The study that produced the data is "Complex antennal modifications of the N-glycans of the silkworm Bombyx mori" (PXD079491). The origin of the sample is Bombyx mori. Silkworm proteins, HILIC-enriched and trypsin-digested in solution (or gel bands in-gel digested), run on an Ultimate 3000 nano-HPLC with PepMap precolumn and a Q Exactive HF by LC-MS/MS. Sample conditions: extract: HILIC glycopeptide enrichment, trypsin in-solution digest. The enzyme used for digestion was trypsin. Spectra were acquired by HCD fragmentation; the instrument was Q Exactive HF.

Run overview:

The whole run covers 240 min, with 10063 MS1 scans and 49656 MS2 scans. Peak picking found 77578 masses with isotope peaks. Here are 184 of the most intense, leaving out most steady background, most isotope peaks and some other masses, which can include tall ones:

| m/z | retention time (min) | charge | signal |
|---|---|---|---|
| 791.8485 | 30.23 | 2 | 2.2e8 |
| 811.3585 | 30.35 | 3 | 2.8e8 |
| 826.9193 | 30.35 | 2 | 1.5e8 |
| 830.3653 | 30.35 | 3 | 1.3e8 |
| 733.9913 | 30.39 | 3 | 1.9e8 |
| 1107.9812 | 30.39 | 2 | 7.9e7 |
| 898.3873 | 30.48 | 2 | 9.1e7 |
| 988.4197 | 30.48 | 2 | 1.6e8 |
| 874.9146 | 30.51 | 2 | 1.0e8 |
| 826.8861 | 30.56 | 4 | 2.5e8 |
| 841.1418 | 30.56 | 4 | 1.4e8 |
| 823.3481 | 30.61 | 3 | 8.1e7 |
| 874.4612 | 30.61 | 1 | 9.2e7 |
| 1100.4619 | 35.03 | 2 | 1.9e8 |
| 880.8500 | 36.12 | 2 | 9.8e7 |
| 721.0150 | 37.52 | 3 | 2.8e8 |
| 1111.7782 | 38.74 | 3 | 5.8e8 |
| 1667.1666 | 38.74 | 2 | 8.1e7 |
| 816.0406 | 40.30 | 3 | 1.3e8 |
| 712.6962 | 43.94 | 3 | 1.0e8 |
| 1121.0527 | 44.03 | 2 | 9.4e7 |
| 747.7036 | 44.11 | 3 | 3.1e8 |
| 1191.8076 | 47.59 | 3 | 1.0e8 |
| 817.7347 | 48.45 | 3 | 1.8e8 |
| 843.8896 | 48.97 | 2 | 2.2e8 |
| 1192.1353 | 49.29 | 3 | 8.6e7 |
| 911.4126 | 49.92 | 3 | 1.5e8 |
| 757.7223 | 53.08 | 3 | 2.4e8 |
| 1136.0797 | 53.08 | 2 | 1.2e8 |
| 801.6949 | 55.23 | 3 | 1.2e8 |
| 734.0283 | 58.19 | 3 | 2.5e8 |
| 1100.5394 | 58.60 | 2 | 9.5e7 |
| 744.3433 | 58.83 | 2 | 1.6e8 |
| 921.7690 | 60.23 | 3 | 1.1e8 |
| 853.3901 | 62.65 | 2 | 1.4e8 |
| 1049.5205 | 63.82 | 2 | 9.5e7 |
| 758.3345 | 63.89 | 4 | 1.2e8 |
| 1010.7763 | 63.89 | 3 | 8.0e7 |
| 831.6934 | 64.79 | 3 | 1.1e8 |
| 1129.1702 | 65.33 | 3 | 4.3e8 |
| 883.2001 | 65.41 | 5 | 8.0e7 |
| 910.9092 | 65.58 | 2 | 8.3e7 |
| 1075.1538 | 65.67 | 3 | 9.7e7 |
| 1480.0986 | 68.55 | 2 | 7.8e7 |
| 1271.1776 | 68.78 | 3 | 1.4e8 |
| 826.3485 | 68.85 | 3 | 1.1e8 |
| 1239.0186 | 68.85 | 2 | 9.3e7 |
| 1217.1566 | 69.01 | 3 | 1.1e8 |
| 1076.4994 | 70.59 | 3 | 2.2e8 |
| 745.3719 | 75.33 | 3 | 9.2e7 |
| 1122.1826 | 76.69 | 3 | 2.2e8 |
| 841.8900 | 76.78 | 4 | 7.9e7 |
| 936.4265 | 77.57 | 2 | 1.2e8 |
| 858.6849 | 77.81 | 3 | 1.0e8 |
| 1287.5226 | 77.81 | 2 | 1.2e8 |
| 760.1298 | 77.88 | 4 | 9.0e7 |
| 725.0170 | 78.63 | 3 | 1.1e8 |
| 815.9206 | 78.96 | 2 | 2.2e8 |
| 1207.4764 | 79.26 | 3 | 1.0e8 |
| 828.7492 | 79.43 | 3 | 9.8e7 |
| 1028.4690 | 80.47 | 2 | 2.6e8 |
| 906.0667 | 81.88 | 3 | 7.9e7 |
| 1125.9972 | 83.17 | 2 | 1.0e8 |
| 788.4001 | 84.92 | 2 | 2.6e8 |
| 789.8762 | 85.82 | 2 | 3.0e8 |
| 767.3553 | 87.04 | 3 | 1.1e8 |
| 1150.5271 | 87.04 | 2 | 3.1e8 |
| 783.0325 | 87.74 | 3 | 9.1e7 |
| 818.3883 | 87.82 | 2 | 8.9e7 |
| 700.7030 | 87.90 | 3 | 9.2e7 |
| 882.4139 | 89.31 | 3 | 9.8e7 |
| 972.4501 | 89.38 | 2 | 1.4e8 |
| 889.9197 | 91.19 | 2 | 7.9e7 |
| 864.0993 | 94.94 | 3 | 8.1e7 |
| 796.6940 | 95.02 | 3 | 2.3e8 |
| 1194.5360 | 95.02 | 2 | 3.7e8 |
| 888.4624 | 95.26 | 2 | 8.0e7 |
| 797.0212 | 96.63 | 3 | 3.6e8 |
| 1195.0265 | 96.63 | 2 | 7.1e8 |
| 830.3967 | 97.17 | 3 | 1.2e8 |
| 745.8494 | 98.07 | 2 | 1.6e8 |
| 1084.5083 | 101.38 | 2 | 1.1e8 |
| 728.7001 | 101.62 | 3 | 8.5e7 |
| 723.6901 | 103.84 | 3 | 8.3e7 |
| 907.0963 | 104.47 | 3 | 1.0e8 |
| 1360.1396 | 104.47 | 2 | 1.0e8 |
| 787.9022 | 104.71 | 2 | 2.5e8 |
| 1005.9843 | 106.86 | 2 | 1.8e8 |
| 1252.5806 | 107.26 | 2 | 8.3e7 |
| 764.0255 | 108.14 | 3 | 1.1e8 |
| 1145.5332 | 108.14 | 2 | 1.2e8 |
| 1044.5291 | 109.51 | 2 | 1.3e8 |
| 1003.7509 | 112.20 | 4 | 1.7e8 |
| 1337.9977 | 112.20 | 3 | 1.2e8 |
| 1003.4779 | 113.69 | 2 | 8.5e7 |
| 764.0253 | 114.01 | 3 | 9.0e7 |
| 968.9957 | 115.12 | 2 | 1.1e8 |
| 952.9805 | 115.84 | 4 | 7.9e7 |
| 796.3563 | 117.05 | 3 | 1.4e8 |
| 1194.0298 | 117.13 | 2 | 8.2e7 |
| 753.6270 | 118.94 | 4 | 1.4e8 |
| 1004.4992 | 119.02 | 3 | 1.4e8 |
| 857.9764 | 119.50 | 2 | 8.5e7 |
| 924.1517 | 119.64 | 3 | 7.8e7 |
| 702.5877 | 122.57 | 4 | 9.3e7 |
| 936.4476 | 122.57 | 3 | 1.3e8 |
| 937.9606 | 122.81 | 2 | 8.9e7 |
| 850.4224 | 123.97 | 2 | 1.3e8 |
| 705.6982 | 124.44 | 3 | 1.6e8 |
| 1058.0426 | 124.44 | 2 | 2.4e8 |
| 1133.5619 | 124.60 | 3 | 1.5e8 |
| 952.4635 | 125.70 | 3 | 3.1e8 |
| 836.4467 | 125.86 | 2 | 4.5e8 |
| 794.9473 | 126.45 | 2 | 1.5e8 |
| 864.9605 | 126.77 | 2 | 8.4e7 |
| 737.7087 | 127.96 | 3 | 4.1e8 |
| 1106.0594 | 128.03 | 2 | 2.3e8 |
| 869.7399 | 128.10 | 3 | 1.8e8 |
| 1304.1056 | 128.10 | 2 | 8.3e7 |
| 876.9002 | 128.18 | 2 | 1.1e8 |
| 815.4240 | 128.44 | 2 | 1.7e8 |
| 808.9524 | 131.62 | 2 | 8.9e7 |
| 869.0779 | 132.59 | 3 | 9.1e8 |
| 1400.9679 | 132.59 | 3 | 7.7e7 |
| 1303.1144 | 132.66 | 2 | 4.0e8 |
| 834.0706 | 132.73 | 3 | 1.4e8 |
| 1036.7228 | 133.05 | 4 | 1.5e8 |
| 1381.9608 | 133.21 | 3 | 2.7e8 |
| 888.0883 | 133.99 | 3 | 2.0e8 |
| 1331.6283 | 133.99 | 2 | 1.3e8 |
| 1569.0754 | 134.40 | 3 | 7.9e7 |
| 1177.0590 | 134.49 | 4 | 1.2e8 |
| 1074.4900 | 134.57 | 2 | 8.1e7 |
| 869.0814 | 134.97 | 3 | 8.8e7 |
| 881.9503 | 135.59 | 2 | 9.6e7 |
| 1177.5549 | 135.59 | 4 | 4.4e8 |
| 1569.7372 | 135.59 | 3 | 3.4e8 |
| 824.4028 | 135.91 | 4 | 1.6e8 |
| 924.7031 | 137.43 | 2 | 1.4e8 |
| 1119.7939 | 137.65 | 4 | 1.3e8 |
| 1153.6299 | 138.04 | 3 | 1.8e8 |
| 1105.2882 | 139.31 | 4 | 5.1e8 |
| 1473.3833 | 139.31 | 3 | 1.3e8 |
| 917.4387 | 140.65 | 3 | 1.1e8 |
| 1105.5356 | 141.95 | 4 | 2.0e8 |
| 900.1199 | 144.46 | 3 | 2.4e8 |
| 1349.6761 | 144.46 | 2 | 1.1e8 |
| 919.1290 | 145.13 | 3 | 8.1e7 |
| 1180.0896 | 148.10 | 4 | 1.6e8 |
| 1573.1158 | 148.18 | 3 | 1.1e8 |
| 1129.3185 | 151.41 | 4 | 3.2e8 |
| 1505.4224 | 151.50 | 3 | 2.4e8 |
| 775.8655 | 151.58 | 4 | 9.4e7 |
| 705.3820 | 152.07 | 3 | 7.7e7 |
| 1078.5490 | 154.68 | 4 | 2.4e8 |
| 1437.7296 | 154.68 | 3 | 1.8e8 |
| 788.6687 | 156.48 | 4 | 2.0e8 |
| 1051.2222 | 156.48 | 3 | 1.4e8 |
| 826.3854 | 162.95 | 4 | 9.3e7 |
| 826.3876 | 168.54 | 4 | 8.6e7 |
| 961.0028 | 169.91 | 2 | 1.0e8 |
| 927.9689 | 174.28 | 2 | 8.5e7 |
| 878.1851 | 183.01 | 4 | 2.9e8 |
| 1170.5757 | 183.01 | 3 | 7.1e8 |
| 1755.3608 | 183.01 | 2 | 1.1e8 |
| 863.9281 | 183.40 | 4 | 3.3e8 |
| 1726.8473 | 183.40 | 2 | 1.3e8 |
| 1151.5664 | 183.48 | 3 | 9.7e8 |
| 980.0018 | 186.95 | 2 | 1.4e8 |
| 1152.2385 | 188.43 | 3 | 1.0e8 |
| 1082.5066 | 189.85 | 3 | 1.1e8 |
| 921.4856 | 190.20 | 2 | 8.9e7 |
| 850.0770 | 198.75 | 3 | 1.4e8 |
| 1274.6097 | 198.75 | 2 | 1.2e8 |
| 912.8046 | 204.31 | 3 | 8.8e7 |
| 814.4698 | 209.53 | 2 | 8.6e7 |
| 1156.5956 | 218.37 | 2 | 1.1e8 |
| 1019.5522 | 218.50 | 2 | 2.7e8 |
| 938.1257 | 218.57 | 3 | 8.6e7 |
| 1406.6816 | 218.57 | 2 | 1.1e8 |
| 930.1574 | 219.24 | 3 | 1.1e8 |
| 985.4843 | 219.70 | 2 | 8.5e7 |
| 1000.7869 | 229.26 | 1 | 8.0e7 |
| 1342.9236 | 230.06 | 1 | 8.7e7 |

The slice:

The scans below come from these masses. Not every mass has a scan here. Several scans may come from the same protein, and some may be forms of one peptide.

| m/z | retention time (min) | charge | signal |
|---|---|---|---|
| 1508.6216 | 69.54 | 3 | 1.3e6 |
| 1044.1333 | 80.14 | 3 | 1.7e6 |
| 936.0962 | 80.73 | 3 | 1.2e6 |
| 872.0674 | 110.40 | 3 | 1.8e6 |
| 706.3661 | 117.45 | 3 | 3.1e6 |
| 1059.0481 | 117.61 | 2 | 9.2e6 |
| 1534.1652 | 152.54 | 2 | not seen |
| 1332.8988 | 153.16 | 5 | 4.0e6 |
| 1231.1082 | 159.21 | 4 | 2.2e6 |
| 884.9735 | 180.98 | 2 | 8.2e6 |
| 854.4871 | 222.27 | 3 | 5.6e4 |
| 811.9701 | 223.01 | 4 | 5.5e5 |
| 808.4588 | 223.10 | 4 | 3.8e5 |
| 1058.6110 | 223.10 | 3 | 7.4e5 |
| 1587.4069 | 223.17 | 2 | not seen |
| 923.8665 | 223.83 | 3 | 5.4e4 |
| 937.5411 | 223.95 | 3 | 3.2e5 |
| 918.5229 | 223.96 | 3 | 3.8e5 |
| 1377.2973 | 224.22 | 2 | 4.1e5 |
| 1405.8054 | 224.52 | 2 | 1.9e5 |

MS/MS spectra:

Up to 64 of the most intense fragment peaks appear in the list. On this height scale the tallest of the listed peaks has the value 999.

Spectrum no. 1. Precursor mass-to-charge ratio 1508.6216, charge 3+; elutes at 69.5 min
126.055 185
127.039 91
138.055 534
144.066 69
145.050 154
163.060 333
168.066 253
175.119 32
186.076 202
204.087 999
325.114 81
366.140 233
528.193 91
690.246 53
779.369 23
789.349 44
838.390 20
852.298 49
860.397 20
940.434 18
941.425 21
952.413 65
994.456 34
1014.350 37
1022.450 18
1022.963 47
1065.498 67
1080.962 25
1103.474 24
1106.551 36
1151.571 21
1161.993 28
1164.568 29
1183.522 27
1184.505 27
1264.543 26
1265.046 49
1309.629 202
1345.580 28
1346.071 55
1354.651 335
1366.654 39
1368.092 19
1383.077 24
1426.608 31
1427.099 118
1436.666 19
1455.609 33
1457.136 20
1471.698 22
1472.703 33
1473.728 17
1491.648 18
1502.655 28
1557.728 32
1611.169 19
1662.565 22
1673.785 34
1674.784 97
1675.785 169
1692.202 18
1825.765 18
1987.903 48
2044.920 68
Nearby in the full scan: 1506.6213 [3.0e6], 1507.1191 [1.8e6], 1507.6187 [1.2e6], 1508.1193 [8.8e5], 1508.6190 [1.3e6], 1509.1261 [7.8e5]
Peaks accounted for: no assignments
Proposed sequence: no reliable match

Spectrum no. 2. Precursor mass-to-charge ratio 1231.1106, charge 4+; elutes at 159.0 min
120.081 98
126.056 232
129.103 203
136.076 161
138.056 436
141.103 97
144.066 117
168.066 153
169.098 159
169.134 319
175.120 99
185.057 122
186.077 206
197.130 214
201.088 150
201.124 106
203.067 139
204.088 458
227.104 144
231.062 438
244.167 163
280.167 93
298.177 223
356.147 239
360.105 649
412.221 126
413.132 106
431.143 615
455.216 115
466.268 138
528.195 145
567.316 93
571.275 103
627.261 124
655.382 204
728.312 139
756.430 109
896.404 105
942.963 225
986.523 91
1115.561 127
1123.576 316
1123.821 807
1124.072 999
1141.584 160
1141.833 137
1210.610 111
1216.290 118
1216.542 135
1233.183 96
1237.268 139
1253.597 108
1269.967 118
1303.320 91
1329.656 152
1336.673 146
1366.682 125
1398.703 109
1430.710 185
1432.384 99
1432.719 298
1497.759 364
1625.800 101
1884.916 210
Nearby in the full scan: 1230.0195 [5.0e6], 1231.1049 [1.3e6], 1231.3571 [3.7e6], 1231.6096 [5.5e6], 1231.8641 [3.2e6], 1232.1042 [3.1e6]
Peaks accounted for: no assignments
Proposed sequence: unknown

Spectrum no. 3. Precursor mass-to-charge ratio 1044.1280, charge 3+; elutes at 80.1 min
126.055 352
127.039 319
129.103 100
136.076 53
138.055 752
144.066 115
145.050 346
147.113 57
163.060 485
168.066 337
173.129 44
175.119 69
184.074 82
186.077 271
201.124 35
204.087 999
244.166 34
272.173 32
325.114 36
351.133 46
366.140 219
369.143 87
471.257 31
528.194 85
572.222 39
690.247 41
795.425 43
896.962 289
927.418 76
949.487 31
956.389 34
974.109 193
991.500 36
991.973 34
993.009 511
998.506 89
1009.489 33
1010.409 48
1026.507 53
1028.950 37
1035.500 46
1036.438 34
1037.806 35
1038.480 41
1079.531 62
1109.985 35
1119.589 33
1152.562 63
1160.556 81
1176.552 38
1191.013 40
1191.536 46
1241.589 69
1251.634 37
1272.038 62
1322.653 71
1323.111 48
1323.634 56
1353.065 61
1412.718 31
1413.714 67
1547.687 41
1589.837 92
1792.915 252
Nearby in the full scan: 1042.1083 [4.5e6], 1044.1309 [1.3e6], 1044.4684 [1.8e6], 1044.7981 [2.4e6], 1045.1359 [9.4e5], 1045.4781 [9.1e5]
Peaks accounted for: 147.113 (y1), 949.487 (y9), 1119.589 (y11), 201.124 (b2), 471.257 (b5), 129.103 (y1-H2O), 173.129 (a2), 138.055 (HexNAc fragment oxonium), 144.066 (HexNAc fragment oxonium), 168.066 (HexNAc-2H2O oxonium), 186.077 (HexNAc-H2O oxonium), 204.087 (HexNAc oxonium), 366.140 (HexHexNAc oxonium), 528.194 (Hex2HexNAc oxonium), 795.425 (Y0^2+), 896.962 (Y1^2+), 998.506 (Y2^2+), 1079.531 (Y3^2+), 1160.556 (Y4^2+), 1241.589 (Y5^2+), 1589.837 (Y0), 1792.915 (Y1)
Proposed sequence: TVGNVAVTN[+1540.5285]GTLC[+57.0215]GVK
How sure: 90%

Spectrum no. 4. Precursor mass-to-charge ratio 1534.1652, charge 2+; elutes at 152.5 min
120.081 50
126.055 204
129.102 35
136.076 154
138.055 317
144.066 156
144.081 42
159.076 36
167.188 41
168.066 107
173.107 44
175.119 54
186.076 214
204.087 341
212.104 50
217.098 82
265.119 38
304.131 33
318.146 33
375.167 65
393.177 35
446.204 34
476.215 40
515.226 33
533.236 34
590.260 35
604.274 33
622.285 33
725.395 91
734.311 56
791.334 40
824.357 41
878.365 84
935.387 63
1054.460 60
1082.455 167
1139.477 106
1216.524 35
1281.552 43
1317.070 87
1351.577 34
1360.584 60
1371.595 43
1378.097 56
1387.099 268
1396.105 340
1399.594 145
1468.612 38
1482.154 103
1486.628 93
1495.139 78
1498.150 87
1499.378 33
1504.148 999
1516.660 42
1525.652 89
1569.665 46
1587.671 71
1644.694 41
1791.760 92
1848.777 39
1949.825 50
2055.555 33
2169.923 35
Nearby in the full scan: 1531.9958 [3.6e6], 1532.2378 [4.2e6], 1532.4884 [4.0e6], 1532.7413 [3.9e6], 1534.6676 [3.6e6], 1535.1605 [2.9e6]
Peaks accounted for: no assignments
Proposed sequence: no peptide assigned

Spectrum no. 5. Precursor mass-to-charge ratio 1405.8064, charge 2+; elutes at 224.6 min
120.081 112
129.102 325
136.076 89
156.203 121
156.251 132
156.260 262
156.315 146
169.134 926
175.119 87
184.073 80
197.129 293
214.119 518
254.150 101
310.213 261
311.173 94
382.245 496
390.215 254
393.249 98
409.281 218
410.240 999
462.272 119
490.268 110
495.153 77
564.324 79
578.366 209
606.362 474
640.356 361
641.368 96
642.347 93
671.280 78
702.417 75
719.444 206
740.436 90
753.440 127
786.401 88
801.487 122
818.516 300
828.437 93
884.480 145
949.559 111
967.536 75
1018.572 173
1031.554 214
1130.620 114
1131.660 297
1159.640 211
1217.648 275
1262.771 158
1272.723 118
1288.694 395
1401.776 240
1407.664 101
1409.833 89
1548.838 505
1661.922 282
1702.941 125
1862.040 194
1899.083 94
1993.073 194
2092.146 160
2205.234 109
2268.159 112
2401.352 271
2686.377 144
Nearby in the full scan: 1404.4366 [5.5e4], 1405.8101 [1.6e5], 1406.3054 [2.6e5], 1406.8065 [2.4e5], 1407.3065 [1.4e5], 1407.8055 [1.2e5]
Peaks accounted for: 390.215 (y3), 640.356 (y5), 753.440 (y6), 884.480 (y7), 1031.554 (y8), 1130.620 (y9), 1217.648 (y10), 1288.694 (y11), 1401.776 (y12), 1548.838 (y13), 1661.922 (y14), 1862.040 (y16), 1993.073 (y17), 2092.146 (y18), 2205.234 (y19), 2401.352 (y21), 214.119 (b2), 311.173 (b3), 410.240 (b4), 606.362 (b6), 719.444 (b7), 818.516 (b8), 949.559 (b9), 1262.771 (b12), 1409.833 (b13), 1018.572 (b10-H2O), 1131.660 (b11-H2O), 129.102 (a1), 382.245 (a4), 578.366 (a6), 169.134 (internal PV-CO), 197.129 (internal PV), 254.150 (internal GPV), 310.213 (internal PVL), 393.249 (internal PVPV), 409.281 (internal VPVL), 120.081 (imm F)
Proposed sequence: [+57.0215]-VGPVPVLVMSLLFIASVFMLHIWGK
How sure: 60%
Next best: other, probability 40%

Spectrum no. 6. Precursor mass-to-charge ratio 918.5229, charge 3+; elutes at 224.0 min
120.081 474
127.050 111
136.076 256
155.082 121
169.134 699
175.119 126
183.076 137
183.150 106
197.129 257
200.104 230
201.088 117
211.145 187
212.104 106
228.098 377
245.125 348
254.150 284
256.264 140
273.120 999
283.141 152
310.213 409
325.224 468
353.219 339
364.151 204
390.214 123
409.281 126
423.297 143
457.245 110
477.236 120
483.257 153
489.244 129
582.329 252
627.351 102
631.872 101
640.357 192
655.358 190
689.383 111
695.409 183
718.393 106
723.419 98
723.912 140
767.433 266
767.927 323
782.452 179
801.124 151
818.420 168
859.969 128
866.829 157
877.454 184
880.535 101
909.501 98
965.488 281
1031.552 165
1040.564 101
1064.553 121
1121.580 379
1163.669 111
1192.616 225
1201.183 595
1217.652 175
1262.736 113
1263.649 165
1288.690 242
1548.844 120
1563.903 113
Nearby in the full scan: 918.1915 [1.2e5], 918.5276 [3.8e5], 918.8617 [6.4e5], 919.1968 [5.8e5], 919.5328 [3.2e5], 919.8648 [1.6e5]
Peaks accounted for: 175.119 (y1), 655.358 (y5), 818.420 (y6), 965.488 (y7), 1064.553 (y8), 1121.580 (y9), 1192.616 (y10), 1263.649 (y11), 201.088 (b2), 364.151 (b3), 477.236 (b4), 689.383 (b6), 183.076 (b2-H2O), 200.104 (internal AAG), 120.081 (imm F), 136.076 (imm Y)
Proposed sequence: AEYIVLLTTILFLAAGVFYGLYFR
How sure: 90%

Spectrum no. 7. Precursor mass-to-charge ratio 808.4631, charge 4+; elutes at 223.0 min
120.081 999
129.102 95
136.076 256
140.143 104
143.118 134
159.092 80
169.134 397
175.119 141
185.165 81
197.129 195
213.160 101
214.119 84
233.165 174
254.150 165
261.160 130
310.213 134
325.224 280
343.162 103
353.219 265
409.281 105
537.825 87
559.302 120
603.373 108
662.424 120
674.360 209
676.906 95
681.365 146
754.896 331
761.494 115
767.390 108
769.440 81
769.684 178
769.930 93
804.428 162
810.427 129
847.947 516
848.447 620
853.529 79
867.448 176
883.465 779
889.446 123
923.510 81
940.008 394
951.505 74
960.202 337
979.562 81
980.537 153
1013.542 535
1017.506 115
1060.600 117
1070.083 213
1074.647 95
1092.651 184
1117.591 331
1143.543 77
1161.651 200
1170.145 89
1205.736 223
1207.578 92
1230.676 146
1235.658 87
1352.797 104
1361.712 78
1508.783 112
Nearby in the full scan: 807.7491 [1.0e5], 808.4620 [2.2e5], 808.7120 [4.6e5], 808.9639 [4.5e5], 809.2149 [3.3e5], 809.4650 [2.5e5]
Peaks accounted for: 175.119 (y1), 810.427 (y6), 923.510 (y7), 1117.591 (y8), 559.302 (y8^2+), 1230.676 (y9), 1361.712 (y10), 681.365 (y10^2+), 1508.783 (y11), 754.896 (y11^2+), 804.428 (y12^2+), 847.947 (y13^2+), 883.465 (y14^2+), 940.008 (y15^2+), 1013.542 (y16^2+), 1070.083 (y17^2+), 1170.145 (y19^2+), 1235.658 (y20^2+), 960.202 (y24^3+), 254.150 (b3), 353.219 (b4), 662.424 (b7), 761.494 (b8), 979.562 (b10), 1092.651 (b11), 1205.736 (b12), 1352.797 (b13), 1074.647 (b11-H2O), 129.102 (a2), 325.224 (a4), 169.134 (internal PV-CO), 185.165 (internal VL-CO), 197.129 (internal PV), 213.160 (internal VL), 233.165 (internal LF-CO), 261.160 (internal LF), 310.213 (internal PVL), 409.281 (internal VPVL), 120.081 (imm F), 136.076 (imm Y), 159.092 (imm W), 848.447 (y13^2+ M+1)
Proposed sequence: VGPVPVLVMSLLFIASVFMLH[+57.0215]IWGKYTR
How sure: 50%
Next best: VGPVPVLVMSLLFIASVFMLHIWGK[+57.0215]YTR, probability 20%; other, probability 30%
Positional isomers that this scan does not fully resolve.

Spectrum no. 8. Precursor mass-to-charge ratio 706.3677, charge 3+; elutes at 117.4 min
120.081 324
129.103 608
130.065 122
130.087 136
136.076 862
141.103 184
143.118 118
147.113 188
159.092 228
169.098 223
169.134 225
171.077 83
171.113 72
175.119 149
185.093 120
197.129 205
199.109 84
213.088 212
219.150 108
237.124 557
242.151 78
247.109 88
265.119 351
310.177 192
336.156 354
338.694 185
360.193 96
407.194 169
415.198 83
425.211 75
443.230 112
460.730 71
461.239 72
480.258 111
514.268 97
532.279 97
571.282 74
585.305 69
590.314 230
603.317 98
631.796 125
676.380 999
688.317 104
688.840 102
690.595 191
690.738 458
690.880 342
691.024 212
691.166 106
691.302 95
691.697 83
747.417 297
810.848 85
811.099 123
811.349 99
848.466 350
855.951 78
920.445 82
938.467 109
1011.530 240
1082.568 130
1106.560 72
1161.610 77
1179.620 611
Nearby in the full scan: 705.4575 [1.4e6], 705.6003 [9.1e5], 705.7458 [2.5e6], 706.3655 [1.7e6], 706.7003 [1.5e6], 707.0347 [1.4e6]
Peaks accounted for: 175.119 (y1), 480.258 (y4), 676.380 (y6), 338.694 (y6^2+), 747.417 (y7), 848.466 (y8), 1011.530 (y9), 1082.568 (y10), 1179.620 (y11), 590.314 (y11^2+), 855.951 (y16^2+), 265.119 (b2), 336.156 (b3), 407.194 (b4), 603.317 (b6), 938.467 (b9), 1106.560 (b11), 1161.610 (y11-H2O), 247.109 (b2-H2O), 585.305 (b6-H2O), 237.124 (a2), 141.103 (internal AP-CO), 169.098 (internal AP), 169.134 (internal PV-CO), 197.129 (internal PV), 360.193 (internal PVY), 461.239 (internal PVYT), 532.279 (internal PVYTA), 136.076 (imm Y)
Proposed sequence: TYAAPVYTAPAYTAPVYAAR
How sure: 99%

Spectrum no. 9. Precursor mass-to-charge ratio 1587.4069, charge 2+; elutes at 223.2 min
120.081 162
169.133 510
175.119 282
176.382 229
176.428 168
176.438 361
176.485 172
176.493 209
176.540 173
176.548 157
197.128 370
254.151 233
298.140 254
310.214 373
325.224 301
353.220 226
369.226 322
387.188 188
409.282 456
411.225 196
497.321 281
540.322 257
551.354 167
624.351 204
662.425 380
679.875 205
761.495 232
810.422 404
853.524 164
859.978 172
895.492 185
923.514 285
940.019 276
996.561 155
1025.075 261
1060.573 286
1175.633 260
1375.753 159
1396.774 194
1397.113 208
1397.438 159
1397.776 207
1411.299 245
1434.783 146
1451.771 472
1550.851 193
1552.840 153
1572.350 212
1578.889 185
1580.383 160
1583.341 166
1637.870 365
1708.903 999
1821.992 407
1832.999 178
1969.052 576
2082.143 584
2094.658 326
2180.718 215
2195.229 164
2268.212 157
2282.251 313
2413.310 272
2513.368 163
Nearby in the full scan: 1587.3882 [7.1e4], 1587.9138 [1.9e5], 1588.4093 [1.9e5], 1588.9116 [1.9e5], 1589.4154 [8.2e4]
Peaks accounted for: 175.119 (y1), 624.351 (y5), 810.422 (y6), 923.514 (y7), 1060.573 (y8), 1451.771 (y11), 1550.851 (y12), 1637.870 (y13), 1708.903 (y14), 1821.992 (y15), 1969.052 (y16), 2082.143 (y17), 2195.229 (y18), 2282.251 (y19), 2413.310 (y20), 1411.299 (y24^2+), 254.151 (b3), 353.220 (b4), 662.425 (b7), 761.495 (b8), 325.224 (a4), 1578.889 (precursor-NH3^2+), 169.133 (internal PV-CO), 197.128 (internal PV), 310.214 (internal PVL), 409.282 (internal VPVL), 540.322 (internal PVLVM), 120.081 (imm F)
Proposed sequence: VGPVPVLVMSLLFIASVFMLHIWGKYTR
How sure: 99%

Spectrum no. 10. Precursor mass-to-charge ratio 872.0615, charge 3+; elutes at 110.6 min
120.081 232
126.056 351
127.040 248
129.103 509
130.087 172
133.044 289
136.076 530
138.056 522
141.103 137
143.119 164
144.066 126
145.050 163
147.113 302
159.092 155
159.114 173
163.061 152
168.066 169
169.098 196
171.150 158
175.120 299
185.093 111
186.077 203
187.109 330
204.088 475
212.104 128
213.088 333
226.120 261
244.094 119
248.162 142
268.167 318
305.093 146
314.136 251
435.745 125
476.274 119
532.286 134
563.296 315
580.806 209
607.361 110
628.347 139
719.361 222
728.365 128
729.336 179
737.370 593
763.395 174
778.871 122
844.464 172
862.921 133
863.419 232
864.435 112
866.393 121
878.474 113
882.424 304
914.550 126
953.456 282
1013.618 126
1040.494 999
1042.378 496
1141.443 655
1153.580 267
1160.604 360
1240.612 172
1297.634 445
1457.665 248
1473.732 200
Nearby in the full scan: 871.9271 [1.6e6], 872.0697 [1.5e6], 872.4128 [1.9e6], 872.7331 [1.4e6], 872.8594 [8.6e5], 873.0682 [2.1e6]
Peaks accounted for: 147.113 (y1), 878.474 (y8), 1160.604 (y11), 580.806 (y11^2+), 1473.732 (y14), 737.370 (y14^2+), 1042.378 (b9), 1141.443 (b10), 129.103 (y1-H2O), 130.087 (y1-NH3), 728.365 (y14-H2O^2+), 866.393 (precursor-NH3^3+), 314.136 (internal PDT)
Proposed sequence: HNQETDSDDVPDTPNAADTSLLMK
How sure: 90%
Probably co-isolated: VSVC[+57.0215]GSISAYNEDLTK (2+), giving 187.109 (b2), 248.162 (y2), 476.274 (y4), 719.361 (y6), 882.424 (y7), 953.456 (y8), 1040.494 (y9), 1153.580 (y10), 1240.612 (y11), 1297.634 (y12), 1457.665 (y13)

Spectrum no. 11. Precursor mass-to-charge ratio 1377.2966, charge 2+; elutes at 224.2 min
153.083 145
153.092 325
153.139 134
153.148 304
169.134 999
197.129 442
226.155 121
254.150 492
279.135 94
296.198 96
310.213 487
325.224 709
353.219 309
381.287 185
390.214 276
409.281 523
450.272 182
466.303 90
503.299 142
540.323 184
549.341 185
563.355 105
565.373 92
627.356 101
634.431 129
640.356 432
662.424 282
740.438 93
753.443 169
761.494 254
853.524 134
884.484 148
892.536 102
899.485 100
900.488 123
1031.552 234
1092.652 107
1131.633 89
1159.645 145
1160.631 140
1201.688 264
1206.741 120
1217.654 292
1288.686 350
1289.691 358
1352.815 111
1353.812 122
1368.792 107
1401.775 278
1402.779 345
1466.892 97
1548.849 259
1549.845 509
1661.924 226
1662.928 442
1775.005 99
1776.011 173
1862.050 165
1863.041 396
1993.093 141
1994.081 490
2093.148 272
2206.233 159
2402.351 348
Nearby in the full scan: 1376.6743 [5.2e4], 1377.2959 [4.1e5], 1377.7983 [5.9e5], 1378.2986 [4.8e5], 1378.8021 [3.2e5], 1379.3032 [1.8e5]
Relative to scan 9, the neutral mass is about 420.22 Da lighter. Shared peaks include scan 9's b3, b4, b7 and b8. Moved by the same mass: scan 9's y7 to 503.299 (y4 here), y8 to 640.356 (y5 here), y11 to 1031.552 (y8 here), y13 to 1217.654 (y10 here), y14 to 1288.686 (y11 here).
Peaks accounted for: 390.214 (y3), 503.299 (y4), 640.356 (y5), 753.443 (y6), 884.484 (y7), 1031.552 (y8), 1217.654 (y10), 1288.686 (y11), 1401.775 (y12), 1548.849 (y13), 1661.924 (y14), 1775.005 (y15), 1862.050 (y16), 1993.093 (y17), 254.150 (b3), 353.219 (b4), 450.272 (b5), 549.341 (b6), 662.424 (b7), 761.494 (b8), 892.536 (b9), 1092.652 (b11), 1352.815 (b13), 226.155 (a3), 325.224 (a4), 634.431 (a7), 296.198 (internal VPV), 310.213 (internal PVL), 409.281 (internal VPVL), 540.323 (internal PVLVM), 627.356 (internal PVLVMS), 1289.691 (y11 M+1), 1353.812 (b13 M+1), 1402.779 (y12 M+1), 1662.928 (y14 M+1), 1776.011 (y15 M+1)
Proposed sequence: VGPVPVLVMSLLFIASVFMLHIWGK
How sure: 99%

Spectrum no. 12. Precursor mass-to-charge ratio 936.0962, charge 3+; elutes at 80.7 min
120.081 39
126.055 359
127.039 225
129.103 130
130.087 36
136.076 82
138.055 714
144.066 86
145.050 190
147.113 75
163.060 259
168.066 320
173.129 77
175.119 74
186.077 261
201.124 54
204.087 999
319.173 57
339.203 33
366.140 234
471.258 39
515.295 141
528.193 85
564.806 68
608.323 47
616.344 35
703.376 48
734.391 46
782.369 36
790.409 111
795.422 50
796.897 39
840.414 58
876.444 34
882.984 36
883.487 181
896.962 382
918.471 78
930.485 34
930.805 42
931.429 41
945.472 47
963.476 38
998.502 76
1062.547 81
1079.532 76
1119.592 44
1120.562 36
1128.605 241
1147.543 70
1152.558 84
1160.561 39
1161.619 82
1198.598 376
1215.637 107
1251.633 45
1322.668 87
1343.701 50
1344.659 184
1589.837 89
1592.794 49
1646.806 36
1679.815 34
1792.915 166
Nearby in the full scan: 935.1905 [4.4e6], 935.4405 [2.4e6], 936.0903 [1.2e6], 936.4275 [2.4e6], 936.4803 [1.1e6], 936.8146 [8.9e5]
Peaks accounted for: 147.113 (y1), 734.391 (y7), 1119.592 (y11), 201.124 (b2), 471.258 (b5), 1344.659 (b14), 129.103 (y1-H2O), 130.087 (y1-NH3), 173.129 (a2), 138.055 (HexNAc fragment oxonium), 144.066 (HexNAc fragment oxonium), 168.066 (HexNAc-2H2O oxonium), 186.077 (HexNAc-H2O oxonium), 204.087 (HexNAc oxonium), 366.140 (HexHexNAc oxonium), 528.193 (Hex2HexNAc oxonium), 795.422 (Y0^2+), 896.962 (Y1^2+), 998.502 (Y2^2+), 1079.532 (Y3^2+), 1160.561 (Y4^2+), 1589.837 (Y0), 1792.915 (Y1)
Proposed sequence: TVGNVAVTN[+1216.4229]GTLC[+57.0215]GVK
How sure: 90%

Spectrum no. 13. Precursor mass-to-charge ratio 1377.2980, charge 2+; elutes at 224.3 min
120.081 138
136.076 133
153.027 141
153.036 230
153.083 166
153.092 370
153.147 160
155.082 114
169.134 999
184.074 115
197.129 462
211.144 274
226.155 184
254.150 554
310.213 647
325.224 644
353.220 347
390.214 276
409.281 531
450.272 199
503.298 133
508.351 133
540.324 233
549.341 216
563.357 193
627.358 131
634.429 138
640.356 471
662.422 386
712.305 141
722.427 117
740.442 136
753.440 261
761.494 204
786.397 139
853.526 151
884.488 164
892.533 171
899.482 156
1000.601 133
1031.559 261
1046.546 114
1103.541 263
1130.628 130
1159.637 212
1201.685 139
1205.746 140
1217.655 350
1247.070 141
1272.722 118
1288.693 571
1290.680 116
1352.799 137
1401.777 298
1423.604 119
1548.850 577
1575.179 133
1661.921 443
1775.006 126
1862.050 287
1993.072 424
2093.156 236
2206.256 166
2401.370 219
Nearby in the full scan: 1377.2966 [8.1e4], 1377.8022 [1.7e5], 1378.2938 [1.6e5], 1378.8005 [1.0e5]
Same precursor as scan 11 and at about the same time. Recurring here: that scan's y10, y11, y12, y13, y14, y15, y16 and y17.
Peaks accounted for: 390.214 (y3), 503.298 (y4), 640.356 (y5), 753.440 (y6), 884.488 (y7), 1031.559 (y8), 1130.628 (y9), 1217.655 (y10), 1288.693 (y11), 1401.777 (y12), 1548.850 (y13), 1661.921 (y14), 1775.006 (y15), 1862.050 (y16), 1993.072 (y17), 2401.370 (y21), 254.150 (b3), 353.220 (b4), 450.272 (b5), 549.341 (b6), 662.422 (b7), 761.494 (b8), 892.533 (b9), 1205.746 (b12), 1352.799 (b13), 226.155 (a3), 325.224 (a4), 634.429 (a7), 155.082 (internal GP), 169.134 (internal PV-CO), 197.129 (internal PV), 310.213 (internal PVL), 409.281 (internal VPVL), 540.324 (internal PVLVM), 627.358 (internal PVLVMS), 120.081 (imm F)
Proposed sequence: VGPVPVLVMSLLFIASVFMLHIWGK
How sure: 99%

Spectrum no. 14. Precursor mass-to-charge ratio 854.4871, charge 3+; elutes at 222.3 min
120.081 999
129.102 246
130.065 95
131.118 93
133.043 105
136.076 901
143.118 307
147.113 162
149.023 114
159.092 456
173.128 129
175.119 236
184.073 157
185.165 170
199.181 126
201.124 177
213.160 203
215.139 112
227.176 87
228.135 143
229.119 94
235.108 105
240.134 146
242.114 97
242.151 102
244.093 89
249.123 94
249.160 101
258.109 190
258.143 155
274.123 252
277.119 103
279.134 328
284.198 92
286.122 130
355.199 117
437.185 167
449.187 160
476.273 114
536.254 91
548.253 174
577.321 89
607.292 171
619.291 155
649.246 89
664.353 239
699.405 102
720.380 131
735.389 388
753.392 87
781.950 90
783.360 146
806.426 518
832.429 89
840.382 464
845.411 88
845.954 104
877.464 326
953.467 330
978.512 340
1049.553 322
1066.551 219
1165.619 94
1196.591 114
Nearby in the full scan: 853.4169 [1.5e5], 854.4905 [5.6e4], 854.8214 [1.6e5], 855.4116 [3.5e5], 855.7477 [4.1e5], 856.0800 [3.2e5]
Peaks accounted for: 175.119 (y1), 783.360 (y5), 840.382 (y6), 953.467 (y7), 1066.551 (y8), 1165.619 (y9), 213.160 (b2), 185.165 (a2), 240.134 (internal TGV-H2O), 258.143 (internal TGV), 284.198 (internal IIG), 136.076 (imm Y), 159.092 (imm W)
Proposed sequence: VLWWSLLQTGVLVIIGYWQMR
How sure: 90%
Probably co-isolated: LC[+57.0215]YVALDFEQEM[+15.9949]ATAAASTSLEK (3+), giving 147.113 (y1), 274.123 (b2), 437.185 (b3), 476.273 (y4), 536.254 (b4), 577.321 (y5), 607.292 (b5), 664.353 (y6), 720.380 (b6), 735.389 (y7), 806.426 (y8), 877.464 (y9), 978.512 (y10), 1049.553 (y11), 1196.591 (y12)

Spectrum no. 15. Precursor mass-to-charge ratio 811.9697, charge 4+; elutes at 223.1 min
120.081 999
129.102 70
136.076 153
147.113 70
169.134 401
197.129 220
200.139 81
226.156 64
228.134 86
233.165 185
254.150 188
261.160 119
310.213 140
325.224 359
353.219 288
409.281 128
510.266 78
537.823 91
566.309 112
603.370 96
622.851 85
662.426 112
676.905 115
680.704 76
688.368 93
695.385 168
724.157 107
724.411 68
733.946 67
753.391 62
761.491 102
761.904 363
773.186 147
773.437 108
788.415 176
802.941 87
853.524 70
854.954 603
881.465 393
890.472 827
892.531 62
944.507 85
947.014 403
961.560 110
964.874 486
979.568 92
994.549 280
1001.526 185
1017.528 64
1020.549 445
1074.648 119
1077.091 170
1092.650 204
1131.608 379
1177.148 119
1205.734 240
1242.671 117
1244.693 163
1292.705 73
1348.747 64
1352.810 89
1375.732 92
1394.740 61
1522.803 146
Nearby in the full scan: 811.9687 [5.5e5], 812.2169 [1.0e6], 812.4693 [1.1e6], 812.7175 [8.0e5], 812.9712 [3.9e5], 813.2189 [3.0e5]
Compared with scan 9, the neutral mass is about 71.05 Da heavier. The peaks in common include scan 9's b3, b4, b7 and b8. Shifted by that mass: scan 9's y5 to 695.385 (y6 here), y6 to 881.465 (y7 here), y7 to 994.549 (y8 here), y8 to 1131.608 (y9 here), y11 to 1522.803 (y12 here).
Peaks accounted for: 510.266 (y4), 695.385 (y6), 881.465 (y7), 994.549 (y8), 1131.608 (y9), 566.309 (y9^2+), 1244.693 (y10), 622.851 (y10^2+), 1375.732 (y11), 688.368 (y11^2+), 1522.803 (y12), 761.904 (y12^2+), 854.954 (y14^2+), 890.472 (y15^2+), 947.014 (y16^2+), 1020.549 (y17^2+), 680.704 (y17^3+), 1077.091 (y18^2+), 1177.148 (y20^2+), 1242.671 (y21^2+), 1348.747 (y23^2+), 964.874 (y25^3+), 254.150 (b3), 353.219 (b4), 662.426 (b7), 761.491 (b8), 892.531 (b9), 979.568 (b10), 1092.650 (b11), 1205.734 (b12), 1352.810 (b13), 753.391 (y12-NH3^2+), 961.560 (b10-H2O), 1074.648 (b11-H2O), 129.102 (a2), 226.156 (a3), 325.224 (a4), 169.134 (internal PV-CO), 197.129 (internal PV), 233.165 (internal LF-CO), 261.160 (internal LF), 310.213 (internal PVL), 409.281 (internal VPVL), 120.081 (imm F), 136.076 (imm Y)
Proposed sequence: VGPVPVLVMSLLFIASVFMLHIWGKYTRA
How sure: 98%

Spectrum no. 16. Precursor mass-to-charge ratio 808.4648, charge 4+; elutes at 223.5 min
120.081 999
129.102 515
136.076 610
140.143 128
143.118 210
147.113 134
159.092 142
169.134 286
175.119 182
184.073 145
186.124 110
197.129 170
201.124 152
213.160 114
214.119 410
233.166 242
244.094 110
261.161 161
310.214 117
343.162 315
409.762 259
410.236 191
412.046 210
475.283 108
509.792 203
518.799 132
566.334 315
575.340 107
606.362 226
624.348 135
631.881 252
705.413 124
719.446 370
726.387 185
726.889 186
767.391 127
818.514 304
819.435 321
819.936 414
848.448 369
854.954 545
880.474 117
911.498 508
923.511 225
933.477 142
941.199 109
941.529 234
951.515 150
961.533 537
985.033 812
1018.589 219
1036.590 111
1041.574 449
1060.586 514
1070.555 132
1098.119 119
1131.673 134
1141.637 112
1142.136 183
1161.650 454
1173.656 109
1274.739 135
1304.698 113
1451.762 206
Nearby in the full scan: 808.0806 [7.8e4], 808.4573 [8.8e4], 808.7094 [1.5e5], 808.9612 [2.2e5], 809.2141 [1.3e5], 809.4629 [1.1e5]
Compared with scan 9, this peptide measures about 57.03 Da heavier. Shared peaks include that scan's y1, y5, y7 and y11. Shifted by that mass: that scan's b7 to 719.446, b8 to 818.514.
Peaks accounted for: 175.119 (y1), 624.348 (y5), 923.511 (y7), 1173.656 (y9), 1304.698 (y10), 1451.762 (y11), 726.387 (y11^2+), 819.435 (y13^2+), 854.954 (y14^2+), 911.498 (y15^2+), 985.033 (y16^2+), 1041.574 (y17^2+), 1098.119 (y18^2+), 1141.637 (y19^2+), 941.199 (y24^3+), 214.119 (b2), 410.236 (b4), 606.362 (b6), 719.446 (b7), 818.514 (b8), 1036.590 (b10), 1131.673 (b11-H2O), 129.102 (a1), 186.124 (a2), 169.134 (internal PV-CO), 197.129 (internal PV), 201.124 (internal SL), 213.160 (internal VL), 233.166 (internal LF-CO), 261.161 (internal LF), 310.214 (internal PVL), 120.081 (imm F), 136.076 (imm Y), 159.092 (imm W), 726.889 (y11^2+ M+1), 819.936 (y13^2+ M+1), 941.529 (y24^3+ M+1), 1142.136 (y19^2+ M+1)
Proposed sequence: [+57.0215]-VGPVPVLVMSLLFIASVFMLHIWGKYTR
How sure: 55%
Next best: other, probability 45%

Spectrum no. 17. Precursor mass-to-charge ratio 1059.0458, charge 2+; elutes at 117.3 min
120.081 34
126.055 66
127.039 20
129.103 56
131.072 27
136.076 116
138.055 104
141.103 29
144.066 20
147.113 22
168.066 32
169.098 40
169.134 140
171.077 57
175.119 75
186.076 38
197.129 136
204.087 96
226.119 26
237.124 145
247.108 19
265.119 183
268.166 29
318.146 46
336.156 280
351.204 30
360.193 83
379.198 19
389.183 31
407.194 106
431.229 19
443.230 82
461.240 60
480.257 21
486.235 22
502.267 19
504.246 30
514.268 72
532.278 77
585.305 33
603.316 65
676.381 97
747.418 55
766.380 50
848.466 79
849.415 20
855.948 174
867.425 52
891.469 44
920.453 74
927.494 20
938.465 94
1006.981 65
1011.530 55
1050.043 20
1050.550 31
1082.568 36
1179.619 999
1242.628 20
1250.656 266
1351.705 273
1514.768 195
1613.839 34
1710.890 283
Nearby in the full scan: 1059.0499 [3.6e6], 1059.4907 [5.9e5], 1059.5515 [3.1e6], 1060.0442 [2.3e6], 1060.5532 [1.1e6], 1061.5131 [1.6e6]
The same neutral mass as scan 8, in a different charge state and at about the same time. Recurring here: scan 8's y4, y6, y7, y8, y9, y10, y11 and y16^2+.
Peaks accounted for: 175.119 (y1), 480.257 (y4), 676.381 (y6), 747.418 (y7), 848.466 (y8), 1011.530 (y9), 1082.568 (y10), 1179.619 (y11), 1250.656 (y12), 1351.705 (y13), 1514.768 (y14), 1613.839 (y15), 1710.890 (y16), 855.948 (y16^2+), 891.469 (y17^2+), 265.119 (b2), 336.156 (b3), 407.194 (b4), 504.246 (b5), 603.316 (b6), 766.380 (b7), 867.425 (b8), 938.465 (b9), 247.108 (b2-H2O), 318.146 (b3-H2O), 389.183 (b4-H2O), 486.235 (b5-H2O), 585.305 (b6-H2O), 849.415 (b8-H2O), 920.453 (b9-H2O), 237.124 (a2), 379.198 (a4), 1050.043 (precursor-H2O^2+), 141.103 (internal AP-CO), 169.098 (internal AP), 169.134 (internal PV-CO), 197.129 (internal PV), 268.166 (internal APV), 360.193 (internal PVY), 431.229 (internal APVY), 461.240 (internal PVYT), 502.267 (internal PVYAA), 532.278 (internal PVYTA), 136.076 (imm Y), 1050.550 (precursor-H2O^2+ M+1)
Proposed sequence: TYAAPVYTAPAYTAPVYAAR
How sure: 99%

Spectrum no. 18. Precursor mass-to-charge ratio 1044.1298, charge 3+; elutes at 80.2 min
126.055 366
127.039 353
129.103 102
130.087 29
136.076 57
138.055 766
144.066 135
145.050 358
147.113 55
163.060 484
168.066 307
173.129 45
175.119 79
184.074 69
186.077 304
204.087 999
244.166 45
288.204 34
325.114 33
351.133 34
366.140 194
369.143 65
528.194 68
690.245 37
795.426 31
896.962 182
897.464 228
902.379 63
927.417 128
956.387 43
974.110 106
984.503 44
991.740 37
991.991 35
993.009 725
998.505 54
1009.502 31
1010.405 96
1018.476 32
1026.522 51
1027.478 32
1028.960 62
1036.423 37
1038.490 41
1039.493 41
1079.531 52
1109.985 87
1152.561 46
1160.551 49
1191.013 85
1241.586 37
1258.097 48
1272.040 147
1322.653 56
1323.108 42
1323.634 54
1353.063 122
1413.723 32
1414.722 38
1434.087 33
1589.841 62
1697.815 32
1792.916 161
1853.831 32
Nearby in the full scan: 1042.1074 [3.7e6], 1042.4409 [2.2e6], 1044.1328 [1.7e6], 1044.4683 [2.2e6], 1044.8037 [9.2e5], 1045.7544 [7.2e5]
Peaks accounted for: no assignments
Proposed sequence: unassigned

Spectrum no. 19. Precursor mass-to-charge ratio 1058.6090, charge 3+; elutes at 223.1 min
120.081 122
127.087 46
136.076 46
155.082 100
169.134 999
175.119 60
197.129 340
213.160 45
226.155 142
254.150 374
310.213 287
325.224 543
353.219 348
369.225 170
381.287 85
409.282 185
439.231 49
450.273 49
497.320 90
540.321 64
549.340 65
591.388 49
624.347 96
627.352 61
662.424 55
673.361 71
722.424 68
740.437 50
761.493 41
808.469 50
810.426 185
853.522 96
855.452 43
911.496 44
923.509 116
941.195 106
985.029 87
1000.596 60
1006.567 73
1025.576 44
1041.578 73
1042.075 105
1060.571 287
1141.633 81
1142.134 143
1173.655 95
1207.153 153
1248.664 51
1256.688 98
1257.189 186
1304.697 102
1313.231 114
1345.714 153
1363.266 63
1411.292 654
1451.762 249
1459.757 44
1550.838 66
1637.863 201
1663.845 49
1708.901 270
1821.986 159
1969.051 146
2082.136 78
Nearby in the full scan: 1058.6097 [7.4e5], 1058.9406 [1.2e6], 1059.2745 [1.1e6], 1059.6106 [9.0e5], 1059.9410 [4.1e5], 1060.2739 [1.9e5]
The same neutral mass as scan 9, at another charge and at about the same time. Shared peaks include scan 9's y11, y12, y13, y14, y15, y16, y17 and y24^2+.
Peaks accounted for: 175.119 (y1), 439.231 (y3), 624.347 (y5), 810.426 (y6), 923.509 (y7), 1060.571 (y8), 1173.655 (y9), 1304.697 (y10), 1451.762 (y11), 1550.838 (y12), 1637.863 (y13), 1708.901 (y14), 1821.986 (y15), 911.496 (y15^2+), 1969.051 (y16), 985.029 (y16^2+), 2082.136 (y17), 1041.578 (y17^2+), 1141.633 (y19^2+), 1207.153 (y20^2+), 1256.688 (y21^2+), 1313.231 (y22^2+), 1411.292 (y24^2+), 1006.567 (y26^3+), 1025.576 (y27^3+), 254.150 (b3), 353.219 (b4), 450.273 (b5), 549.340 (b6), 662.424 (b7), 761.493 (b8), 226.155 (a3), 325.224 (a4), 127.087 (internal GP-CO), 155.082 (internal GP), 169.134 (internal PV-CO), 197.129 (internal PV), 213.160 (internal VL), 310.213 (internal PVL), 409.282 (internal VPVL), 540.321 (internal PVLVM), 627.352 (internal PVLVMS), 120.081 (imm F), 136.076 (imm Y), 1042.075 (y17^2+ M+1), 1142.134 (y19^2+ M+1), 1257.189 (y21^2+ M+1)
Proposed sequence: VGPVPVLVMSLLFIASVFMLHIWGKYTR
How sure: 98%

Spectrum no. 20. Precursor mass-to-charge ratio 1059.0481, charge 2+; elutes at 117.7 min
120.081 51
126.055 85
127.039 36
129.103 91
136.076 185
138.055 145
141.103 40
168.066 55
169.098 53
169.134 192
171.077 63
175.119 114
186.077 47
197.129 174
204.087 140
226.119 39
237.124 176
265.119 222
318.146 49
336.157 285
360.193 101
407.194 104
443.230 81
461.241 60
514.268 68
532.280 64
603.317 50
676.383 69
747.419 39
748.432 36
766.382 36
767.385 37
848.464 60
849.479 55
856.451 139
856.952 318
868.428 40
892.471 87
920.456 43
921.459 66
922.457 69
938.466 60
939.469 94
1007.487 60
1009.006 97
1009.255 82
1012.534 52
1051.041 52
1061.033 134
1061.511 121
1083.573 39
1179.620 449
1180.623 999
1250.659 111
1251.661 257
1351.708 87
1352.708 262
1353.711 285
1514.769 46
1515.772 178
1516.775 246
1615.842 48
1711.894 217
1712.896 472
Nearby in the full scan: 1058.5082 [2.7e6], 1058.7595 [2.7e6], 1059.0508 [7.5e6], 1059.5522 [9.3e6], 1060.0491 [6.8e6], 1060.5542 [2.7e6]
Same neutral mass as scan 8, in a different charge state and at about the same time. The peaks in common include that scan's b4, b6, b9, y1, y6, y7, y8 and y11.
Peaks accounted for: 175.119 (y1), 676.383 (y6), 747.419 (y7), 848.464 (y8), 1179.620 (y11), 1250.659 (y12), 1351.708 (y13), 1514.769 (y14), 265.119 (b2), 336.157 (b3), 407.194 (b4), 603.317 (b6), 766.382 (b7), 938.466 (b9), 318.146 (b3-H2O), 920.456 (b9-H2O), 237.124 (a2), 360.193 (internal PVY), 461.241 (internal PVYT), 532.280 (internal PVYTA), 136.076 (imm Y)
Proposed sequence: TYAAPVYTAPAYTAPVYAAR
How sure: 99%

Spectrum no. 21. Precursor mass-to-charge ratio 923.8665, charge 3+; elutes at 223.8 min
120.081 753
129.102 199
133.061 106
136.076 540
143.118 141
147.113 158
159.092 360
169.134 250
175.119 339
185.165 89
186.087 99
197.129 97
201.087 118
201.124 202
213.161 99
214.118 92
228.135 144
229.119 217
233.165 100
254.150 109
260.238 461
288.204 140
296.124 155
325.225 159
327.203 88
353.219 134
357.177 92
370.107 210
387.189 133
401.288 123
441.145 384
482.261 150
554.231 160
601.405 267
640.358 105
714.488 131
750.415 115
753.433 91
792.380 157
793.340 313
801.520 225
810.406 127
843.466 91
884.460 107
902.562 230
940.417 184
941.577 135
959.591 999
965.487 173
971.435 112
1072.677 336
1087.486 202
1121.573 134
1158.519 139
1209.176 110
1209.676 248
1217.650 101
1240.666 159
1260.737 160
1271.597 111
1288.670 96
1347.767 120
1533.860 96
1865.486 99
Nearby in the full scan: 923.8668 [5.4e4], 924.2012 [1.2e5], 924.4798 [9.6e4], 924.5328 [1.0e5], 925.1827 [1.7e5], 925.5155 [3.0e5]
Against scan 13, the neutral mass is about 16.00 Da heavier. Shared peaks include that scan's b3, b4, y5, y6 and y10.
Peaks accounted for: 147.113 (y1), 640.358 (y5), 753.433 (y6), 1217.650 (y10), 1209.176 (y21^2+), 254.150 (b3), 353.219 (b4), 129.102 (a2), 325.225 (a4), 120.081 (imm F), 159.092 (imm W), 1209.676 (y21^2+ M+1)
Proposed sequence: VGPVPVLVM[+15.9949]SLLFIASVFMLHIWGK
How sure: 90%

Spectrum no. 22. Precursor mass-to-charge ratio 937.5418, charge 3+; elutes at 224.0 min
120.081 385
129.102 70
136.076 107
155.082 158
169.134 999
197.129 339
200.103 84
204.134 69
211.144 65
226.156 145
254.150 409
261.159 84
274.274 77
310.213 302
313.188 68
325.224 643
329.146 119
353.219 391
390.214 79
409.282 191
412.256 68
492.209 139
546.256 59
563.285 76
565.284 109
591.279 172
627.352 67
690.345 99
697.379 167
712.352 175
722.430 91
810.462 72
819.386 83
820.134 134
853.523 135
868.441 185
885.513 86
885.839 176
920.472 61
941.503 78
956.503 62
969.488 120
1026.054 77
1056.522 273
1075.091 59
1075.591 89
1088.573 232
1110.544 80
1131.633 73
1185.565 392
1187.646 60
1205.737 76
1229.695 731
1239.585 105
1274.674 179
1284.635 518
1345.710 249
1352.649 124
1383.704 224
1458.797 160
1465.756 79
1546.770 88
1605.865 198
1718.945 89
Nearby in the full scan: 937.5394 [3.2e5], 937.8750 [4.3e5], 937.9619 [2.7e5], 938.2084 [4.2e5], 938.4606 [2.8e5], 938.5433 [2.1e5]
Compared with scan 13, this peptide measures about 57.02 Da heavier. Shared peaks include that scan's b3, b4, b12 and y3. Moved by the same mass: that scan's y5 to 697.379, y6 to 810.462, y7 to 941.503, y8 to 1088.573, y9 to 1187.646.
Peaks accounted for: 204.134 (y2), 390.214 (y3), 697.379 (y5), 810.462 (y6), 941.503 (y7), 1088.573 (y8), 1187.646 (y9), 1274.674 (y10), 1345.710 (y11), 1458.797 (y12), 1605.865 (y13), 1718.945 (y14), 1075.091 (y18^2+), 1131.633 (y19^2+), 1229.695 (y21^2+), 254.150 (b3), 353.219 (b4), 1205.737 (b12), 129.102 (a2), 226.156 (a3), 325.224 (a4), 310.213 (internal PVL), 409.282 (internal VPVL), 627.352 (internal PVLVMS), 120.081 (imm F), 1075.591 (y18^2+ M+1)
Proposed sequence: VGPVPVLVMSLLFIASVFMLH[+57.0215]IWGK
How sure: 70%
Next best: other, probability 30%

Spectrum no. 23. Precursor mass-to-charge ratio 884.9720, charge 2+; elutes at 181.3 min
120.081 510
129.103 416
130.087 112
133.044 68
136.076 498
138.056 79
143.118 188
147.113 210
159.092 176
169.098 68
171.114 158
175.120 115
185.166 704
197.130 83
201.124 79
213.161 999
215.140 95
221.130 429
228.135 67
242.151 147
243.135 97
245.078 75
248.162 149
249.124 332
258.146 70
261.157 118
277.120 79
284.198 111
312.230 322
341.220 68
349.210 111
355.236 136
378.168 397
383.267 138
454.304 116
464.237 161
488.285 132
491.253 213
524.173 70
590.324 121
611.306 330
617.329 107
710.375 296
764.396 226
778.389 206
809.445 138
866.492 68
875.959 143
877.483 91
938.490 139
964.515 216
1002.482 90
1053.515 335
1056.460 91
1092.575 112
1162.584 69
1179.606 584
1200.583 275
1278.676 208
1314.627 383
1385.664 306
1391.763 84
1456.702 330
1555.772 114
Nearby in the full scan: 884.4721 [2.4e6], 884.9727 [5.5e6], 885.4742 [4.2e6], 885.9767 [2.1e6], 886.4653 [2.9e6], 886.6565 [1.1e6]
Peaks accounted for: 147.113 (y1), 261.157 (y2), 488.285 (y4), 617.329 (y5), 764.396 (y6), 877.483 (y7), 964.515 (y8), 1092.575 (y9), 1179.606 (y10), 1278.676 (y11), 1391.763 (y12), 249.124 (b2), 378.168 (b3), 491.253 (b4), 590.324 (b5), 129.103 (y1-H2O), 130.087 (y1-NH3), 1162.584 (y10-NH3), 221.130 (a2), 875.959 (precursor-H2O^2+), 120.081 (imm F)
Proposed sequence: TFELVSQSIFENLNK
How sure: 99%
Probably co-isolated: VLVAANFDEVVFDTTK (2+), giving 213.161 (b2), 248.162 (y2), 312.230 (b3), 349.210 (y3), 383.267 (b4), 454.304 (b5), 464.237 (y4), 611.306 (y5), 710.375 (y6), 809.445 (y7), 938.490 (y8), 1053.515 (y9), 1200.583 (y10), 1314.627 (y11), 1385.664 (y12), 1456.702 (y13), 1555.772 (y14)

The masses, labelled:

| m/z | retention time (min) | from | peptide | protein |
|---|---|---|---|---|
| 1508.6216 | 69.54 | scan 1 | unknown | - |
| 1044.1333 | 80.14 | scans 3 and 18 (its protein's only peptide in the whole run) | TVGNVAVTN[+1540.5285]GTLC[+57.0215]GVK | Nuclear pore membrane glycoprotein 210 (A0A8R2R2V3) (rests on one peptide) |
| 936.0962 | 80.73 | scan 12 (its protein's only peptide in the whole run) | TVGNVAVTN[+1216.4229]GTLC[+57.0215]GVK | Nuclear pore membrane glycoprotein 210 (A0A8R2R2V3) (rests on one peptide) |
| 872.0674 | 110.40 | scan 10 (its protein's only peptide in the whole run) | HNQETDSDDVPDTPNAADTSLLMK | RNA helicase (A0A8R2AN10) (rests on one peptide) |
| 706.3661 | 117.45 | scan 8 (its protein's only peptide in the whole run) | TYAAPVYTAPAYTAPVYAAR | BmorCPH34 (rests on one peptide) |
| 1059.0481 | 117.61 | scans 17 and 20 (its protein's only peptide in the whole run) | TYAAPVYTAPAYTAPVYAAR | BmorCPH34 (rests on one peptide) |
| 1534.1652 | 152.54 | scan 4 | unknown | - |
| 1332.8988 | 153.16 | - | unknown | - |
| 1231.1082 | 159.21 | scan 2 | unknown | - |
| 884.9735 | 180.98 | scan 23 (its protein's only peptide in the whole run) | TFELVSQSIFENLNK | Complex III subunit 9 (A0A8R1WIL0) (rests on one peptide) |
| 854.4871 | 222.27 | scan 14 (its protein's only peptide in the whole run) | VLWWSLLQTGVLVIIGYWQMR | Transmembrane emp24 protein transport domain containing 9 (Q1HPQ2) (rests on one peptide) |
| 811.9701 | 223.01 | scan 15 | VGPVPVLVMSLLFIASVFMLHIWGKYTRA | Protein transport protein Sec61 subunit beta (Q2F5L5) |
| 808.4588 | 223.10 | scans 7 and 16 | [+57.0215]-VGPVPVLVMSLLFIASVFMLHIWGKYTR (uncertain) | Protein transport protein Sec61 subunit beta (Q2F5L5), if the peptide is right |
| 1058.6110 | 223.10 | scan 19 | VGPVPVLVMSLLFIASVFMLHIWGKYTR | Protein transport protein Sec61 subunit beta (Q2F5L5) |
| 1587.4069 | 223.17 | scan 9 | VGPVPVLVMSLLFIASVFMLHIWGKYTR | Protein transport protein Sec61 subunit beta (Q2F5L5) |
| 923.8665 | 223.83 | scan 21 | VGPVPVLVM[+15.9949]SLLFIASVFMLHIWGK | Protein transport protein Sec61 subunit beta (Q2F5L5) |
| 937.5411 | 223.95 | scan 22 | VGPVPVLVMSLLFIASVFMLH[+57.0215]IWGK (uncertain) | Protein transport protein Sec61 subunit beta (Q2F5L5), if the peptide is right |
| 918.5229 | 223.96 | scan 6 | AEYIVLLTTILFLAAGVFYGLYFR | - |
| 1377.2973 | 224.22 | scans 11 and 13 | VGPVPVLVMSLLFIASVFMLHIWGK | Protein transport protein Sec61 subunit beta (Q2F5L5) |
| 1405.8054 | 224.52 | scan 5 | [+57.0215]-VGPVPVLVMSLLFIASVFMLHIWGK (uncertain) | Protein transport protein Sec61 subunit beta (Q2F5L5), if the peptide is right |

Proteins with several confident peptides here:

- Scans 9, 11, 13, 15, 19 and 21: 3 peptides of Protein transport protein Sec61 subunit beta (733070, Q2F5L5). These scans cover residues 69-97 of its 97 residues. Scans 5, 7, 16 and 22 may belong here too.